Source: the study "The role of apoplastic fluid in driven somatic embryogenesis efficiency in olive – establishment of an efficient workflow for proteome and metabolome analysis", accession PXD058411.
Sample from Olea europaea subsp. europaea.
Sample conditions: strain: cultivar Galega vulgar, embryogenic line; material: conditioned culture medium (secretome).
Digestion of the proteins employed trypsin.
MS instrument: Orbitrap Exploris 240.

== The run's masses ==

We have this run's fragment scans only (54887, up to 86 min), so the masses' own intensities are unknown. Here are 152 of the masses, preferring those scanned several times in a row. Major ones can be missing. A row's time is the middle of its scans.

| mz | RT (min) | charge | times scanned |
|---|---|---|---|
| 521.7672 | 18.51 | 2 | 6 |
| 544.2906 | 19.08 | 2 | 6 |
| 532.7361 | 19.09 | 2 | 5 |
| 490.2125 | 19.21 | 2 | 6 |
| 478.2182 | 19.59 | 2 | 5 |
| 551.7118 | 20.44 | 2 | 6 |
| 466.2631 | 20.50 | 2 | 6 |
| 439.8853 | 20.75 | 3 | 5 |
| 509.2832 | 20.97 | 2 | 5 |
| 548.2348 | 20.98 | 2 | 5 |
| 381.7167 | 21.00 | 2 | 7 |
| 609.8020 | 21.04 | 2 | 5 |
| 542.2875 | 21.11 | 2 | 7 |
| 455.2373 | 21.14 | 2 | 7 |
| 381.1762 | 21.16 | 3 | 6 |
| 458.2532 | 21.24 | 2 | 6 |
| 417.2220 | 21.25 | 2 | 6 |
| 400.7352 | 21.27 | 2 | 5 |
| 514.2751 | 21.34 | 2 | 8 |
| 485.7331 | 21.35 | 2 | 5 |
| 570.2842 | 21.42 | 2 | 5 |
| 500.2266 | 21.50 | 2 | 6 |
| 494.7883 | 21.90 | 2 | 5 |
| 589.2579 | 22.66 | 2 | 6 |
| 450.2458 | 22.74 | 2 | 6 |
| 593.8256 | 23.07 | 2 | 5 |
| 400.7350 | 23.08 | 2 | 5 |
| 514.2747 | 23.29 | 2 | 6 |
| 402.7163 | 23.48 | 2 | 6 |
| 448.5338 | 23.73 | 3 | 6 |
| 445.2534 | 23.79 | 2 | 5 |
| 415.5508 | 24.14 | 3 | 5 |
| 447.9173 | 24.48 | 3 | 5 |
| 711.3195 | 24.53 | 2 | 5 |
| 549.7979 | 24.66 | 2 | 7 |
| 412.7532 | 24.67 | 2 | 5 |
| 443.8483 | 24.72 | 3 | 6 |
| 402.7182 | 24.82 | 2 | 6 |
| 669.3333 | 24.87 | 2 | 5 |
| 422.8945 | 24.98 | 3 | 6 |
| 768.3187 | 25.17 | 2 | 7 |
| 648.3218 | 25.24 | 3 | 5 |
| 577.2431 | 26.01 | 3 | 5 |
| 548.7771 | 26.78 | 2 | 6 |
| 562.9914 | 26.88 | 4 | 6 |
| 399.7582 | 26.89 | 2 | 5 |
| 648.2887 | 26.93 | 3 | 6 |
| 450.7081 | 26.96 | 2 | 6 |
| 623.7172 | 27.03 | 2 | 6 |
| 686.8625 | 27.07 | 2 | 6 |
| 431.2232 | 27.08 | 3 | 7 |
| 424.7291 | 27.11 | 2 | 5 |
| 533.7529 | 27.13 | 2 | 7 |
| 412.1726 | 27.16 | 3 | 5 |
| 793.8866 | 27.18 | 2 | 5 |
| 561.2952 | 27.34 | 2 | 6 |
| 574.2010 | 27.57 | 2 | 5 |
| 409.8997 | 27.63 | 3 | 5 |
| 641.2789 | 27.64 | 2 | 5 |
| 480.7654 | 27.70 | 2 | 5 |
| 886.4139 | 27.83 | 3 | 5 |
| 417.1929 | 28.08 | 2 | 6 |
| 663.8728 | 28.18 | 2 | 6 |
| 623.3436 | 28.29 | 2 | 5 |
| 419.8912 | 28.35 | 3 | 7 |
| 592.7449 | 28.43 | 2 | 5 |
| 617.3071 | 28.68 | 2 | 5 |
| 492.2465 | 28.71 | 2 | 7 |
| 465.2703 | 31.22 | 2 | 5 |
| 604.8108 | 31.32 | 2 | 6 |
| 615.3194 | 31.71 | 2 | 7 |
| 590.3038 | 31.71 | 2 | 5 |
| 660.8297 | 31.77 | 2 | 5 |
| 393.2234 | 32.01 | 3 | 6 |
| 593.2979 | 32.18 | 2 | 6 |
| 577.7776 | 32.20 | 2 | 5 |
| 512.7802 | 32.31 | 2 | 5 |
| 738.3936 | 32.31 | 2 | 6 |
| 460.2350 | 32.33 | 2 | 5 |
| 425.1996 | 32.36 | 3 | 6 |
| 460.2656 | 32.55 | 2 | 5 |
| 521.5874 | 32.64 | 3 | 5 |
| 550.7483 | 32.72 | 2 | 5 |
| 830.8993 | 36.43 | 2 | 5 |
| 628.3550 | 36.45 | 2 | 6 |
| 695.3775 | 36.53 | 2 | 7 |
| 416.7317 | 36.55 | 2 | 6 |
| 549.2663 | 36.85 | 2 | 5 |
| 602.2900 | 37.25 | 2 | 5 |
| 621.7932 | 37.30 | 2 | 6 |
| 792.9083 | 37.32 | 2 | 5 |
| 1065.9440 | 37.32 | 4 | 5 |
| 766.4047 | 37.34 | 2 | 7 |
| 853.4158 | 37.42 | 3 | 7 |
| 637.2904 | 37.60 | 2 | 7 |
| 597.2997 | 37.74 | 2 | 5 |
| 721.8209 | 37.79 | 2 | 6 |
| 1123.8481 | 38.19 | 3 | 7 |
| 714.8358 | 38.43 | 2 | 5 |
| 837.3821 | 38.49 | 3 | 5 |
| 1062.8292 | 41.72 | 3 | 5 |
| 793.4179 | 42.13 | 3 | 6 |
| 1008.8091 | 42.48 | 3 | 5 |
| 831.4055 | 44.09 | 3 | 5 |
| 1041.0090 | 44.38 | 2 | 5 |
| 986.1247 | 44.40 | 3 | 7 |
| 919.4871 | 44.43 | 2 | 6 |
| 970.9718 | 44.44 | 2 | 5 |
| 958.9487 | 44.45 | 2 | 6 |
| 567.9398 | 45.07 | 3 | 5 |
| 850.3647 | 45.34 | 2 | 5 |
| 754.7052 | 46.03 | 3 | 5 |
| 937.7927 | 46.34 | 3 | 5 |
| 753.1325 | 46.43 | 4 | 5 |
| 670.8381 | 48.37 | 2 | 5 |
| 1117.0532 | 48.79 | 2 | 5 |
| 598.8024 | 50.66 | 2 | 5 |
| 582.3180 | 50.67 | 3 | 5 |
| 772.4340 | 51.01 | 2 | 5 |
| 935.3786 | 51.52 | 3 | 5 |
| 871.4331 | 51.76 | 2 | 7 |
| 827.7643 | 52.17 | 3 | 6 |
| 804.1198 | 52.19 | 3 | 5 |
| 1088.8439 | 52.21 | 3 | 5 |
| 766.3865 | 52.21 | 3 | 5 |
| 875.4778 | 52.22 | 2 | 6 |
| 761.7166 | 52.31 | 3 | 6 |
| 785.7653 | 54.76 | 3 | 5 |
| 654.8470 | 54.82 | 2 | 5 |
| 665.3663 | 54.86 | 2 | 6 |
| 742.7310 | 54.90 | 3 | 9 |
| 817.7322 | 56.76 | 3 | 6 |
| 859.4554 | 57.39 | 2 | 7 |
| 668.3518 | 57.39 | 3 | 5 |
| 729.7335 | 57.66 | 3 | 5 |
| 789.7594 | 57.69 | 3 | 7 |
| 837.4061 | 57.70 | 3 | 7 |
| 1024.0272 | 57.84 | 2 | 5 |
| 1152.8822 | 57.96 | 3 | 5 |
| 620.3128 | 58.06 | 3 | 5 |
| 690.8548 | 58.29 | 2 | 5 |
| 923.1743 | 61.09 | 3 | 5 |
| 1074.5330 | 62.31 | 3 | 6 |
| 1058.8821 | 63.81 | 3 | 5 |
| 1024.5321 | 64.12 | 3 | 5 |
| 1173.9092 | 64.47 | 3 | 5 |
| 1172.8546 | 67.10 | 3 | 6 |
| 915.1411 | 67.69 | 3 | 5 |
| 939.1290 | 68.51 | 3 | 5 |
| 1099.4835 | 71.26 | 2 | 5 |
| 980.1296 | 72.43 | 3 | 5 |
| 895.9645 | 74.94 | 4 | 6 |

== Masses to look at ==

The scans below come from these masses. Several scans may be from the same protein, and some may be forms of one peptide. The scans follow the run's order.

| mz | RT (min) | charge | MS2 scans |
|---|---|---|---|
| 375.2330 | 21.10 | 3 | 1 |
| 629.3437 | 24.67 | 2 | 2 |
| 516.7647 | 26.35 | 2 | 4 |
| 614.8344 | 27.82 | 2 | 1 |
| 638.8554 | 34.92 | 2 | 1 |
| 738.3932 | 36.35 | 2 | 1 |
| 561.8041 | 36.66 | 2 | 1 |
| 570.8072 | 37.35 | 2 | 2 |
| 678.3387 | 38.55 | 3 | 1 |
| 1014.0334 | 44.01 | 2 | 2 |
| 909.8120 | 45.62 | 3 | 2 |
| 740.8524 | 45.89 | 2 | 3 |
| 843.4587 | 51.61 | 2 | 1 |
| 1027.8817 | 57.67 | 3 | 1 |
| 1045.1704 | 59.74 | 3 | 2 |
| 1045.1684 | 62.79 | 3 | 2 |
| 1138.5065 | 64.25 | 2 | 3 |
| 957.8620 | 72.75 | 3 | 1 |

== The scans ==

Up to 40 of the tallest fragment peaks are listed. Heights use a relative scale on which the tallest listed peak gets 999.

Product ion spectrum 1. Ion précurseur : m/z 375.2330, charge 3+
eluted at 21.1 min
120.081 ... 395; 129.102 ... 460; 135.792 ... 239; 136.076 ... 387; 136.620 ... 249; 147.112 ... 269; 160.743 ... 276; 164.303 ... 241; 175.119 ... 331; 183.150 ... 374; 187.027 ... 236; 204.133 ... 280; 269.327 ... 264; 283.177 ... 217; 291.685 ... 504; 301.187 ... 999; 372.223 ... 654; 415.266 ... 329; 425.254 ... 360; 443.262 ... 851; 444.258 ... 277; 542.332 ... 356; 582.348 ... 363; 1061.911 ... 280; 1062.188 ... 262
Best hit: KGASVVPIAPGK (99%)
Marked peaks:
b3-18^2: 120.08
y1-18: 129.10
y1: 147.11
y2: 204.13
y3-18: 283.18
y6^2: 291.69
y3: 301.19
y4: 372.22
a5: 415.27
b5-18: 425.25
b5: 443.26
b6: 542.33

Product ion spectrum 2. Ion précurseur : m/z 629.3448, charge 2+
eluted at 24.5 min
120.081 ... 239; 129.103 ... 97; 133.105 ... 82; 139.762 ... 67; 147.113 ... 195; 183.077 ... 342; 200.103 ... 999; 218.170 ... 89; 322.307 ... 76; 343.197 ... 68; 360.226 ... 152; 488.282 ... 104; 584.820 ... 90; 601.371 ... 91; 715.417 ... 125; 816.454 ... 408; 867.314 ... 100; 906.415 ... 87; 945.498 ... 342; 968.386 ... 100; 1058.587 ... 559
Best hit: AQLETNLQNVK (99%)
Marked peaks:
y1-18: 129.10
y1: 147.11
b2-17: 183.08
b2: 200.10
y3-17: 343.20
y3: 360.23
y4: 488.28
y10-18^2: 584.82
y5: 601.37
y6: 715.42
y7: 816.45
y8: 945.50
y9: 1058.59

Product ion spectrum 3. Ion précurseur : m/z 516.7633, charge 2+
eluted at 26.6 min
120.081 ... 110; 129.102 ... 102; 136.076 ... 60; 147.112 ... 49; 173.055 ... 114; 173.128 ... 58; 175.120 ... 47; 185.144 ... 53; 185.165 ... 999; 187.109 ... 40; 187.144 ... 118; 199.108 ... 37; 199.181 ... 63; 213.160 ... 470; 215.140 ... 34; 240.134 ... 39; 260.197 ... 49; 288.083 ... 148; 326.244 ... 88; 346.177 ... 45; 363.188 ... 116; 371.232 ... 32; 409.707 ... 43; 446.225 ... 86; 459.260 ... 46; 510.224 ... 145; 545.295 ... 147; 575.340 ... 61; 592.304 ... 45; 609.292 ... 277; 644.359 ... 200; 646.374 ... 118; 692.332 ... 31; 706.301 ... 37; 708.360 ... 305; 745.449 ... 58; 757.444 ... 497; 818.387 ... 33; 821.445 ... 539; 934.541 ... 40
Best hit: DGDVASVELK (90%)
Marked peaks:
y1-18: 129.10
y1: 147.11
b2: 173.06
y2: 260.20
b3: 288.08
y3-18: 371.23
y5: 575.34
y6: 646.37
y7: 745.45

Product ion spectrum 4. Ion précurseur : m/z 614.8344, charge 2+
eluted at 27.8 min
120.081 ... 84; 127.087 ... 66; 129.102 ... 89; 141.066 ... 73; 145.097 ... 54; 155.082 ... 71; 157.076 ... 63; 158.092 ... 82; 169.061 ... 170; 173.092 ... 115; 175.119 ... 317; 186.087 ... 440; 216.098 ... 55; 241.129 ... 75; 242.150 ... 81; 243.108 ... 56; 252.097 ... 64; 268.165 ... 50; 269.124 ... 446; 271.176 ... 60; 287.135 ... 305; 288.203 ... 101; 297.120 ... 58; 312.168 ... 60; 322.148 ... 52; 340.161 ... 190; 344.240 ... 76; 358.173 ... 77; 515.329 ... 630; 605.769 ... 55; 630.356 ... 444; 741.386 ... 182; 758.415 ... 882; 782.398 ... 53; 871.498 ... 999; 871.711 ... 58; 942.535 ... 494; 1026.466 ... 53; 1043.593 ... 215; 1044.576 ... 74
Best hit: ANTALQDGGIIR (99%)
Marked peaks:
internal-TA-28: 145.10
internal-TA-18: 155.08
a2: 158.09
b2-17: 169.06
internal-TA: 173.09
y1: 175.12
b2: 186.09
internal-NT: 216.10
internal-LQ: 242.15
b3-18: 269.12
y2-17: 271.18
b3: 287.14
y2: 288.20
b4-18: 340.16
b4: 358.17
y5: 515.33
y6: 630.36
y7-17: 741.39
y7: 758.42
y8: 871.50
y9: 942.54
y10: 1043.59

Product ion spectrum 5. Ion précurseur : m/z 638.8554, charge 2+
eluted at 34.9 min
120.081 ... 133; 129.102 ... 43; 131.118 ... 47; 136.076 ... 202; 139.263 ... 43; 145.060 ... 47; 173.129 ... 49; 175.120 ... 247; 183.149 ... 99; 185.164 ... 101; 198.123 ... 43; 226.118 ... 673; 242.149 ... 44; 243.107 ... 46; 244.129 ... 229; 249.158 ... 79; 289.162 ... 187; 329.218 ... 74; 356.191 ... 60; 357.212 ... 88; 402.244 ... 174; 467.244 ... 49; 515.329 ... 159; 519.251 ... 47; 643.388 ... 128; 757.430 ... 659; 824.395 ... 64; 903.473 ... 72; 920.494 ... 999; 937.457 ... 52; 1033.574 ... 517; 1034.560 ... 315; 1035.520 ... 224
Best hit: GSVLYNQLINR (99%)
Marked peaks:
imm Y: 136.08
b2: 145.06
y1: 175.12
b3-18: 226.12
internal-QL: 242.15
internal-NQ: 243.11
b3: 244.13
y2: 289.16
a4: 329.22
internal-NQL: 356.19
b4: 357.21
y3: 402.24
y4: 515.33
y5: 643.39
y6: 757.43
y7-17: 903.47
y7: 920.49
y8: 1033.57

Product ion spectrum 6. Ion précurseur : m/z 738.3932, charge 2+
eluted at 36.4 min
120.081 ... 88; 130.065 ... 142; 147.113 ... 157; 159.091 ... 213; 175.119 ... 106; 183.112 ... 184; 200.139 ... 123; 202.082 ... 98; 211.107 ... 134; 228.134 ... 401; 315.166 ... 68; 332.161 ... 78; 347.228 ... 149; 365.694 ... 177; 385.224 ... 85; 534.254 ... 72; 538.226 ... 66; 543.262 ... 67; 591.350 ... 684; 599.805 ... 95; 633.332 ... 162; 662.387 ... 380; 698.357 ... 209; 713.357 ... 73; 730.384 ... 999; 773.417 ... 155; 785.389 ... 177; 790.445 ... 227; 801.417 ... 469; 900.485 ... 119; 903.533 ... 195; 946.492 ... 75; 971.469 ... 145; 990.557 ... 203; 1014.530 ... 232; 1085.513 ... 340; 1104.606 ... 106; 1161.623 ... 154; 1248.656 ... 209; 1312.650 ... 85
Best hit: LNSGNSLQAPFSIK (99%)
Marked peaks:
imm F: 120.08
y1: 147.11
a2: 200.14
internal-NS: 202.08
b2-17: 211.11
b2: 228.13
b3: 315.17
internal-PFS: 332.16
y3: 347.23
y5: 591.35
y6: 662.39
y7-17: 773.42
y7: 790.45
y8: 903.53
y9: 990.56
y10: 1104.61
y11: 1161.62
y12: 1248.66
b13-17: 1312.65
Looks chimeric with: RLDQGQSWNINVAPGTTQAR, charge 3, m/z 738.04; its peaks: y1 175.12, y6 633.33, b6 698.36, y7 730.38, b7 785.39, y8 801.42, y9 900.49, b8 971.47, y10 1014.53, b9 1085.51

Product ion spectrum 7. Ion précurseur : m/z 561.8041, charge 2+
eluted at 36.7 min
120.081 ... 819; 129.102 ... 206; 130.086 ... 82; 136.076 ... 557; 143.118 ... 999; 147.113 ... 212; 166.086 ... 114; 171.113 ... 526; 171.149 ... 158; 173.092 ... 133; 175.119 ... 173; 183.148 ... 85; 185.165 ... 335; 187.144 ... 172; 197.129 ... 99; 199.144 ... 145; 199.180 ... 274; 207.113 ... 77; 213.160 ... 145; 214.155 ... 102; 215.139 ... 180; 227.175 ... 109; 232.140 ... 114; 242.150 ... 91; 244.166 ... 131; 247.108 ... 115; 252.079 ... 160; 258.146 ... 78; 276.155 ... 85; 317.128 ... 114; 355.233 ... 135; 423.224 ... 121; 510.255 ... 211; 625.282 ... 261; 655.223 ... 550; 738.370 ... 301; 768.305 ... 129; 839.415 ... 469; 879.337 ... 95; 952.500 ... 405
Best hit: AVLTIN[+0.9840]SFEK (50%); else AVLTLN[+0.9840]SFEK (50%)
Mass alone cannot separate the I and L versions.
Marked peaks under the best match:
imm F: 120.08
y1-18: 129.10
y1-17: 130.09
a2: 143.12
y1: 147.11
b2: 171.11
internal-VL-28: 185.17
internal-LT-28: 187.14
internal-LT-18: 197.13
internal-VL: 213.16
internal-LT: 215.14
y2-18: 258.15
y2: 276.16
y3: 423.22
y4: 510.26
y5: 625.28
y6: 738.37
y7: 839.42
y8: 952.50

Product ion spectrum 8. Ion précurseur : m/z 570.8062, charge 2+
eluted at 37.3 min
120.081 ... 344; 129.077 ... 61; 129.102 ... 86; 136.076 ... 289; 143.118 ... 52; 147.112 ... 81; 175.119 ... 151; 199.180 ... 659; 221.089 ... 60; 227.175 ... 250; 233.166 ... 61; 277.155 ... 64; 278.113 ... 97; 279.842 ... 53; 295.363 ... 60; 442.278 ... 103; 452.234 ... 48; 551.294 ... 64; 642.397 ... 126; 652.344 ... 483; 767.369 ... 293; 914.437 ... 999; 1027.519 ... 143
Best hit: ILFDTVNYR (99%)
Marked peaks:
imm F: 120.08
imm Y: 136.08
y1: 175.12
a2: 199.18
b2: 227.18
internal-NY: 278.11
y4: 551.29
y5: 652.34
y6: 767.37
y7: 914.44
y8: 1027.52

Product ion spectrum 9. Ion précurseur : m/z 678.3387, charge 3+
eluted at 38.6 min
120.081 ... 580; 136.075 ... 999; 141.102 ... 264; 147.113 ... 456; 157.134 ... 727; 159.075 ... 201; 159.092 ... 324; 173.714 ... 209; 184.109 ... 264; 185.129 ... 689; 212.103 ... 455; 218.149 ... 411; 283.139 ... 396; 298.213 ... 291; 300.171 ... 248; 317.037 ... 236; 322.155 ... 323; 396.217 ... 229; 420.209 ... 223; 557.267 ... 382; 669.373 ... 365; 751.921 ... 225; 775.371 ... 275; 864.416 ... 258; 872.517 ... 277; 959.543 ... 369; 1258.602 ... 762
Best hit: ALLWYQGESDTVIHSDAK (90%)
Marked peaks:
imm Y: 136.08
y1: 147.11
a2: 157.13
imm W: 159.09
b2: 185.13
y2: 218.15
b3: 298.21
internal-LW: 300.17
y4: 420.21
y5: 557.27
y12: 1258.60

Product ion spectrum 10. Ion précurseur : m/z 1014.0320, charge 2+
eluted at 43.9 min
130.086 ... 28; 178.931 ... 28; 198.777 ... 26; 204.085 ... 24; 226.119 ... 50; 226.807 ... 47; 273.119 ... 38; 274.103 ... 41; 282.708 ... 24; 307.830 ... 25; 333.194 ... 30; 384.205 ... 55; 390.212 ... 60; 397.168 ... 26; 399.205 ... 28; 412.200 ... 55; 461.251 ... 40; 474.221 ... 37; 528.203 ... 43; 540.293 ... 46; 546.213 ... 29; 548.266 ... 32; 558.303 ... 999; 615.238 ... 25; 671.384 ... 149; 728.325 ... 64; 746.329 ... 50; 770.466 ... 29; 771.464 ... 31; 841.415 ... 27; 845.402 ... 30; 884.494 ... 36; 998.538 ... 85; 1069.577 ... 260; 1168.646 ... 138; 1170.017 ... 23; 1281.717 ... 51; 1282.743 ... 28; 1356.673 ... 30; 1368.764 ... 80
Best hit: ITGDSGQSLVANNVIPAGWK (99%)
Marked peaks:
y1-17: 130.09
internal-PAG: 226.12
internal-SGQ: 273.12
internal-TGD: 274.10
y2: 333.19
y3: 390.21
internal-PAGW: 412.20
y4: 461.25
b5: 474.22
y5: 558.30
y6: 671.38
b8-18: 728.33
b8: 746.33
y7: 770.47
b9-18: 841.42
y8: 884.49
y9: 998.54
y10: 1069.58
y11: 1168.65
y12: 1281.72
b14: 1356.67
y13: 1368.76

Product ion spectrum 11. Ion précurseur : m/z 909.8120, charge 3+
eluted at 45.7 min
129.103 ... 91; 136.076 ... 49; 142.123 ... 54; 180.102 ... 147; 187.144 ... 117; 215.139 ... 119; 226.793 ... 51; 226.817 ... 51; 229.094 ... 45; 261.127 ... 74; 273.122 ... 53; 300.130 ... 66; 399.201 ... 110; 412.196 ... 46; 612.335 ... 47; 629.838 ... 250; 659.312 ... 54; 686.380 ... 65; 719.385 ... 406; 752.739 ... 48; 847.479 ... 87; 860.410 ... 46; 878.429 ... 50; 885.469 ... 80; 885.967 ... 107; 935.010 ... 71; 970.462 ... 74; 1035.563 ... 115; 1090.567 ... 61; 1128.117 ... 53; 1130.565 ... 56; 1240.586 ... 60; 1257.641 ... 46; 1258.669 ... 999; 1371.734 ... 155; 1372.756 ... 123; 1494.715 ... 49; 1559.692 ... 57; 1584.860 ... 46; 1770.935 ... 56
Compared with scan 10, the neutral mass is about 700.36 Da heavier. Shifted by that mass: that scan's y3 to 1090.57 (y9 here), y5 to 1258.67 (y11 here), y6 to 1371.73 (y12 here), y8 to 1584.86 (y14 here).
Best hit: ITGDSGQSLVANNVIPAGWKPGNIYR (90%)
Marked peaks:
imm Y: 136.08
a2: 187.14
b2: 215.14
internal-NN: 229.09
internal-ANN: 300.13
internal-VANN: 399.20
internal-PAGW: 412.20
y11^2: 629.84
y12^2: 686.38
y6: 719.39
y7: 847.48
y16^2: 885.47
y16^2+i: 885.97
y17^2: 935.01
y9: 1090.57
b23-17^2: 1130.57
b13-17: 1240.59
y11: 1258.67
y12: 1371.73
y14: 1584.86

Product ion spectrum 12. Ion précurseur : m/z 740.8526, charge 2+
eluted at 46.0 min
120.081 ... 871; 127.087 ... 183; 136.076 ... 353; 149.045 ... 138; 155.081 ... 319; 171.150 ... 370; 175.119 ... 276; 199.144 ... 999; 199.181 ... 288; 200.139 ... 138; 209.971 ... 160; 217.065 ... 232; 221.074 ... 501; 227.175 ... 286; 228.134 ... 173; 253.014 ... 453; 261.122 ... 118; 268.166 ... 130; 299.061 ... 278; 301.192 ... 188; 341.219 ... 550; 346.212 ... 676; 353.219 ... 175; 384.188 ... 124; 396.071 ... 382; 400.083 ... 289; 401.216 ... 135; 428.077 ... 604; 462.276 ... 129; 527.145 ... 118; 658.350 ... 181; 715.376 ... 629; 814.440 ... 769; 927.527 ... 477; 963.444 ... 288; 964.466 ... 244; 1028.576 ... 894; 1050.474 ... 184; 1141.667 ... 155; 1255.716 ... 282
Best hit: unidentified

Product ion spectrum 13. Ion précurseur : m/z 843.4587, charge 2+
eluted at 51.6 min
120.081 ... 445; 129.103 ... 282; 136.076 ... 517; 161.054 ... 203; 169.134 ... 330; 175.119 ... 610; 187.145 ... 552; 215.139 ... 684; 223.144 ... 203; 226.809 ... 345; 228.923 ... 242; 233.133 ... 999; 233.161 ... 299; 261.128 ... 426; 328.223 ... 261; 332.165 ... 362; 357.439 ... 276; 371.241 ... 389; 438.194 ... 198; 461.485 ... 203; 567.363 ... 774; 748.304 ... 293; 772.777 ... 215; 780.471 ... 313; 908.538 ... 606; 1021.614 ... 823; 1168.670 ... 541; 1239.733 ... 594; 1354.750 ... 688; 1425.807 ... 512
Best hit: M[+15.9949]LADAFLQNVPVPVR (99%)
Marked peaks:
imm F: 120.08
y1: 175.12
a2: 233.13
b2: 261.13
b3: 332.17
y3: 371.24
y5: 567.36
y7: 780.47
y8: 908.54
y9: 1021.61
y10: 1168.67
y11: 1239.73
y12: 1354.75
y13: 1425.81

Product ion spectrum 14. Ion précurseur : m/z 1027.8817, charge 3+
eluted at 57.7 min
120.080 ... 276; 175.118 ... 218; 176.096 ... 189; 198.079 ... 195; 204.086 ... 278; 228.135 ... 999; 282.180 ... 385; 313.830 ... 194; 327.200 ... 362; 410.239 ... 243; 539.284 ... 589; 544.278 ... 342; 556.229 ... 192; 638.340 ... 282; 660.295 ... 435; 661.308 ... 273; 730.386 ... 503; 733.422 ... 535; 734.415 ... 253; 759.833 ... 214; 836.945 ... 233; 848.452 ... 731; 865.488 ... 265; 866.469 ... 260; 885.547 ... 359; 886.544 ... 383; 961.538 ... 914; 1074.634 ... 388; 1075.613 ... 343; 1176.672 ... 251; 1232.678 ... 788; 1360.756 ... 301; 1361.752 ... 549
Best hit: VQVPIAQEPLAFDPNTGAGTIIDSGTVITR selected as M+1 (90%)
Marked peaks:
imm F: 120.08
y1: 175.12
b2: 228.14
internal-PIA: 282.18
b3: 327.20
internal-PIAQ: 410.24
internal-PIAQE: 539.28
internal-PLAFD: 544.28
y7: 733.42
y17^2: 836.95
y8: 848.45
b8: 865.49
y9: 961.54
y10: 1074.63
b10: 1075.61
y12: 1232.68
y14: 1360.76
y14+i: 1361.75

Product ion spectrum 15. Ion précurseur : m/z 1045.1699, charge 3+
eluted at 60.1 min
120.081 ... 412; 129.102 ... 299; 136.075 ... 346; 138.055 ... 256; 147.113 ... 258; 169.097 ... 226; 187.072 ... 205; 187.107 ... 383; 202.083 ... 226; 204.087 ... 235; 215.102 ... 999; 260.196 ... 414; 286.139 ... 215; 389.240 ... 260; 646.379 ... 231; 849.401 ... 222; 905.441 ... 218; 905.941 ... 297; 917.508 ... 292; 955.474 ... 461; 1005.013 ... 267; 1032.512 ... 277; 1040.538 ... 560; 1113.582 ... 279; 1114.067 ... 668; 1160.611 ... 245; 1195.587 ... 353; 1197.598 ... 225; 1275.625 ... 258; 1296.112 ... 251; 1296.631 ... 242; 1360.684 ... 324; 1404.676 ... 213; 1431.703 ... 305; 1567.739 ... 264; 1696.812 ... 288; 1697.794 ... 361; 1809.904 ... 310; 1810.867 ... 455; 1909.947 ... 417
Relative to scan 3, this peptide measures about 2100.98 Da heavier. The peaks in common include scan 3's y1, y2 and y6.
Best hit: VDAGSNSNYFAVVIEYEDKDGDVASVELK (99%)
Marked peaks:
imm F: 120.08
y1-18: 129.10
imm Y: 136.08
y1: 147.11
internal-DA: 187.07
a2: 187.11
internal-SN: 202.08
b2: 215.10
y2: 260.20
b3: 286.14
y3: 389.24
y6: 646.38
y16^2: 905.44
y16^2+i: 905.94
y9: 917.51
y10: 1032.51
y20^2: 1113.58
y11: 1160.61
y12: 1275.63
y13: 1404.68
y14: 1567.74
y15: 1696.81
y16: 1809.90

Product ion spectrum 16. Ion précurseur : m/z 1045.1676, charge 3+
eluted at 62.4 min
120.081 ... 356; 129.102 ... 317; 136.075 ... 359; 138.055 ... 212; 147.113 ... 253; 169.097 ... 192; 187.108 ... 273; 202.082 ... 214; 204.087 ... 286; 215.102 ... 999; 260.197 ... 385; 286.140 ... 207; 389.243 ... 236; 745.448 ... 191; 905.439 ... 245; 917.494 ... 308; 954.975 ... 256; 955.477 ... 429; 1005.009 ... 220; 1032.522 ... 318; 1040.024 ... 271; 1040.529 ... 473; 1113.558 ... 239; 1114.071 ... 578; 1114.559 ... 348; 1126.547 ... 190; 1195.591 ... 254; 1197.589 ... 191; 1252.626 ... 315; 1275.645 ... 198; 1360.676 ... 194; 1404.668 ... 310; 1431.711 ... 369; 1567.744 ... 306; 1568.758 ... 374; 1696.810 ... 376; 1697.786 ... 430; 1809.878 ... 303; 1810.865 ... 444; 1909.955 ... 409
Same precursor as scan 15, but 2 min later. Shared peaks include scan 15's y10, y12, y13, y14, y15, y16, y16^2 and y20^2.
Best hit: VDAGSNSNYFAVVIEYEDKDGDVASVELK (99%)
Marked peaks:
imm F: 120.08
y1-18: 129.10
imm Y: 136.08
y1: 147.11
a2: 187.11
internal-SN: 202.08
b2: 215.10
y2: 260.20
b3: 286.14
y3: 389.24
y7: 745.45
y16^2: 905.44
y9: 917.49
y17^2: 954.98
y17^2+i: 955.48
y10: 1032.52
y19^2: 1040.02
y19^2+i: 1040.53
y20^2: 1113.56
y12: 1275.65
y13: 1404.67
y14: 1567.74
y14+i: 1568.76
y15: 1696.81
y16: 1809.88

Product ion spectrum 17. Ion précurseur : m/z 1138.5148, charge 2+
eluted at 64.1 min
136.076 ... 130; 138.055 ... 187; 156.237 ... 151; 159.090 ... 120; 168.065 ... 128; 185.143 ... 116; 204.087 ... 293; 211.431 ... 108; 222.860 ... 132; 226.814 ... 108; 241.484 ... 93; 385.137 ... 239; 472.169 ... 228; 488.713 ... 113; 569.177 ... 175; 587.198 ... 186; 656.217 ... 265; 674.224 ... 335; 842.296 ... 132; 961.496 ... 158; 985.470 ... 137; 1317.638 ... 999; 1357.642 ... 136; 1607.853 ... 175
Best hit: [-17.0265]-QASDSDSWVPMQQSWGAVWK (90%)
Marked peaks:
imm W: 159.09
b4: 385.14
b5: 472.17
b6-18: 569.18
b6: 587.20
b7-18: 656.22
b7: 674.22
b8-18: 842.30
y8: 961.50
y11: 1317.64

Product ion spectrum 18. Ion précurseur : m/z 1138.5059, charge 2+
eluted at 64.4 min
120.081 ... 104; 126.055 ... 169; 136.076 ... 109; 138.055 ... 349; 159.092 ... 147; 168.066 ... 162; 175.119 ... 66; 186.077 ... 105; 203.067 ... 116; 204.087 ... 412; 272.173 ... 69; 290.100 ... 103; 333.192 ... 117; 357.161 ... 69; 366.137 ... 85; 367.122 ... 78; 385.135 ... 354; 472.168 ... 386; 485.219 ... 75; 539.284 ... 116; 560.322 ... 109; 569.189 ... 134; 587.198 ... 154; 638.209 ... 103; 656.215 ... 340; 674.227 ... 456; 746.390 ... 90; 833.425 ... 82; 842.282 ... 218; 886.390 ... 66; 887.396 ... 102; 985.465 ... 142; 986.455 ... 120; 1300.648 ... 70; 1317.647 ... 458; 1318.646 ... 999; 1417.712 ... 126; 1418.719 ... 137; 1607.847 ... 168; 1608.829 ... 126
The same precursor as scan 17 and at about the same time. The peaks in common include scan 17's b4, b5, b6, b7 and y11.
Best hit: [-17.0265]-QASDSDSWVPMQQSWGAVWK (90%)
Marked peaks:
imm W: 159.09
internal-SD: 203.07
internal-SDS: 290.10
y2: 333.19
internal-PMQ: 357.16
b4-18: 367.12
b4: 385.14
b5: 472.17
internal-PMQQ: 485.22
y5: 560.32
b6-18: 569.19
b6: 587.20
b7-18: 656.22
b7: 674.23
y6: 746.39
y7: 833.43
b8-18: 842.28
y11: 1317.65

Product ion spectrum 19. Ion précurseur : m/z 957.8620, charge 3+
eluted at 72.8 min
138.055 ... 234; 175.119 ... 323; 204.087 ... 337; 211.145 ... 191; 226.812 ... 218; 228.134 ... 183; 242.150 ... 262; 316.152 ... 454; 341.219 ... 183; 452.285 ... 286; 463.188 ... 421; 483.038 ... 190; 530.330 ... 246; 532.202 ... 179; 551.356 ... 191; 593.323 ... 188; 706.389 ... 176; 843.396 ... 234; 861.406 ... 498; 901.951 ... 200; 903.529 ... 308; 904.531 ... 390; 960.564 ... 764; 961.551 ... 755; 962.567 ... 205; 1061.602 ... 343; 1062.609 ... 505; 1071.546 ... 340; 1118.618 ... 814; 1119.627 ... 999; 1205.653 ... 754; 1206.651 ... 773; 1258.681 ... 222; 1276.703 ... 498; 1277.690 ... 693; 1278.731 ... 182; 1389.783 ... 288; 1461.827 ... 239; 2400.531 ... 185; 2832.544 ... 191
Best hit: SDLM[+15.9949]SPTLPIIQVALASGTGPYIEIIR (99%)
Marked peaks:
y1: 175.12
internal-LP: 211.15
internal-QV: 228.13
internal-IQ: 242.15
b3: 316.15
internal-IQV: 341.22
b4: 463.19
y4: 530.33
b5-18: 532.20
internal-PIIQV: 551.36
b8-18: 843.40
b8: 861.41
y7: 903.53
y8: 960.56
y9: 1061.60
y20^2: 1062.61
b10: 1071.55
y10: 1118.62
y10+i: 1119.63
y11: 1205.65
y11+i: 1206.65
y12-18: 1258.68
y12: 1276.70
y24^2: 1278.73
y13: 1389.78

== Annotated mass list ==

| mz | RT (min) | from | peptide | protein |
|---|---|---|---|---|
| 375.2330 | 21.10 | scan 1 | KGASVVPIAPGK | Aspartyl protease AED3-like (A0A8S0TL94) |
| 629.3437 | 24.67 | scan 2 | AQLETNLQNVK | Sialate O-acetylesterase domain-containing protein (A0A8S0P8P7) |
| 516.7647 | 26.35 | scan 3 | DGDVASVELK | Expansin-B2 (A0A8S0QP76) |
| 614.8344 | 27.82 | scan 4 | ANTALQDGGIIR | Sialate O-acetylesterase domain-containing protein (A0A8S0P8P7) |
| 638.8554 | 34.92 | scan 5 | GSVLYNQLINR | Sialate O-acetylesterase domain-containing protein (A0A8S0P8P7) |
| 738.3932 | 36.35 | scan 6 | LNSGNSLQAPFSIK | Expansin-B2 (A0A8S0QP76) |
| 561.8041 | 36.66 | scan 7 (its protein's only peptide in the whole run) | AVLTIN[+0.9840]SFEK (I or L uncertain) | Ripening-related protein 1 (A0A8S0RZ15) (rests on one peptide) |
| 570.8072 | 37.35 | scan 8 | ILFDTVNYR | Aspartyl protease AED3-like (A0A8S0TL94) |
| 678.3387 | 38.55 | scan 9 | ALLWYQGESDTVIHSDAK | Sialate O-acetylesterase domain-containing protein (A0A8S0P8P7) |
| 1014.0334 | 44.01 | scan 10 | ITGDSGQSLVANNVIPAGWK | Expansin-B2 (A0A8S0QP76) |
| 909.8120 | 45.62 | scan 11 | ITGDSGQSLVANNVIPAGWKPGNIYR | Expansin-B2 (A0A8S0QP76) |
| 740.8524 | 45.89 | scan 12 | unknown | - |
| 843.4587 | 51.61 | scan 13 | M[+15.9949]LADAFLQNVPVPVR | Sialate O-acetylesterase domain-containing protein (A0A8S0P8P7) |
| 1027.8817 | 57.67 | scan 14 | VQVPIAQEPLAFDPNTGAGTIIDSGTVITR selected as M+1 | Aspartyl protease AED3-like (A0A8S0TL94) |
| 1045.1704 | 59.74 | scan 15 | VDAGSNSNYFAVVIEYEDKDGDVASVELK | Expansin-B2 (A0A8S0QP76) |
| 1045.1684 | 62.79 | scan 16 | VDAGSNSNYFAVVIEYEDKDGDVASVELK | Expansin-B2 (A0A8S0QP76) |
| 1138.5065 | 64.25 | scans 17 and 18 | [-17.0265]-QASDSDSWVPMQQSWGAVWK | Expansin-B2 (A0A8S0QP76) |
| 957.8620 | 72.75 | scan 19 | SDLM[+15.9949]SPTLPIIQVALASGTGPYIEIIR | Sialate O-acetylesterase domain-containing protein (A0A8S0P8P7) |

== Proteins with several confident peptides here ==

- Scans 1, 8 and 14: 3 peptides of Aspartyl protease AED3-like (OLEA9_A010361, A0A8S0TL94). These scans cover residues 118-129, 338-367 and 463-471 of its 480 residues.
- Scans 2, 4, 5, 9, 13 and 19: 6 peptides of Sialate O-acetylesterase domain-containing protein (OLEA9_A025197, A0A8S0P8P7). These scans cover residues 92-132, 147-173, 175-185 and 212-226 of its 246 residues.
- Scans 3, 6, 10, 11, 15, 16, 17 and 18: 6 peptides of Expansin-B2 (OLEA9_A033227, A0A8S0QP76). These scans cover residues 175-263 of its 268 residues.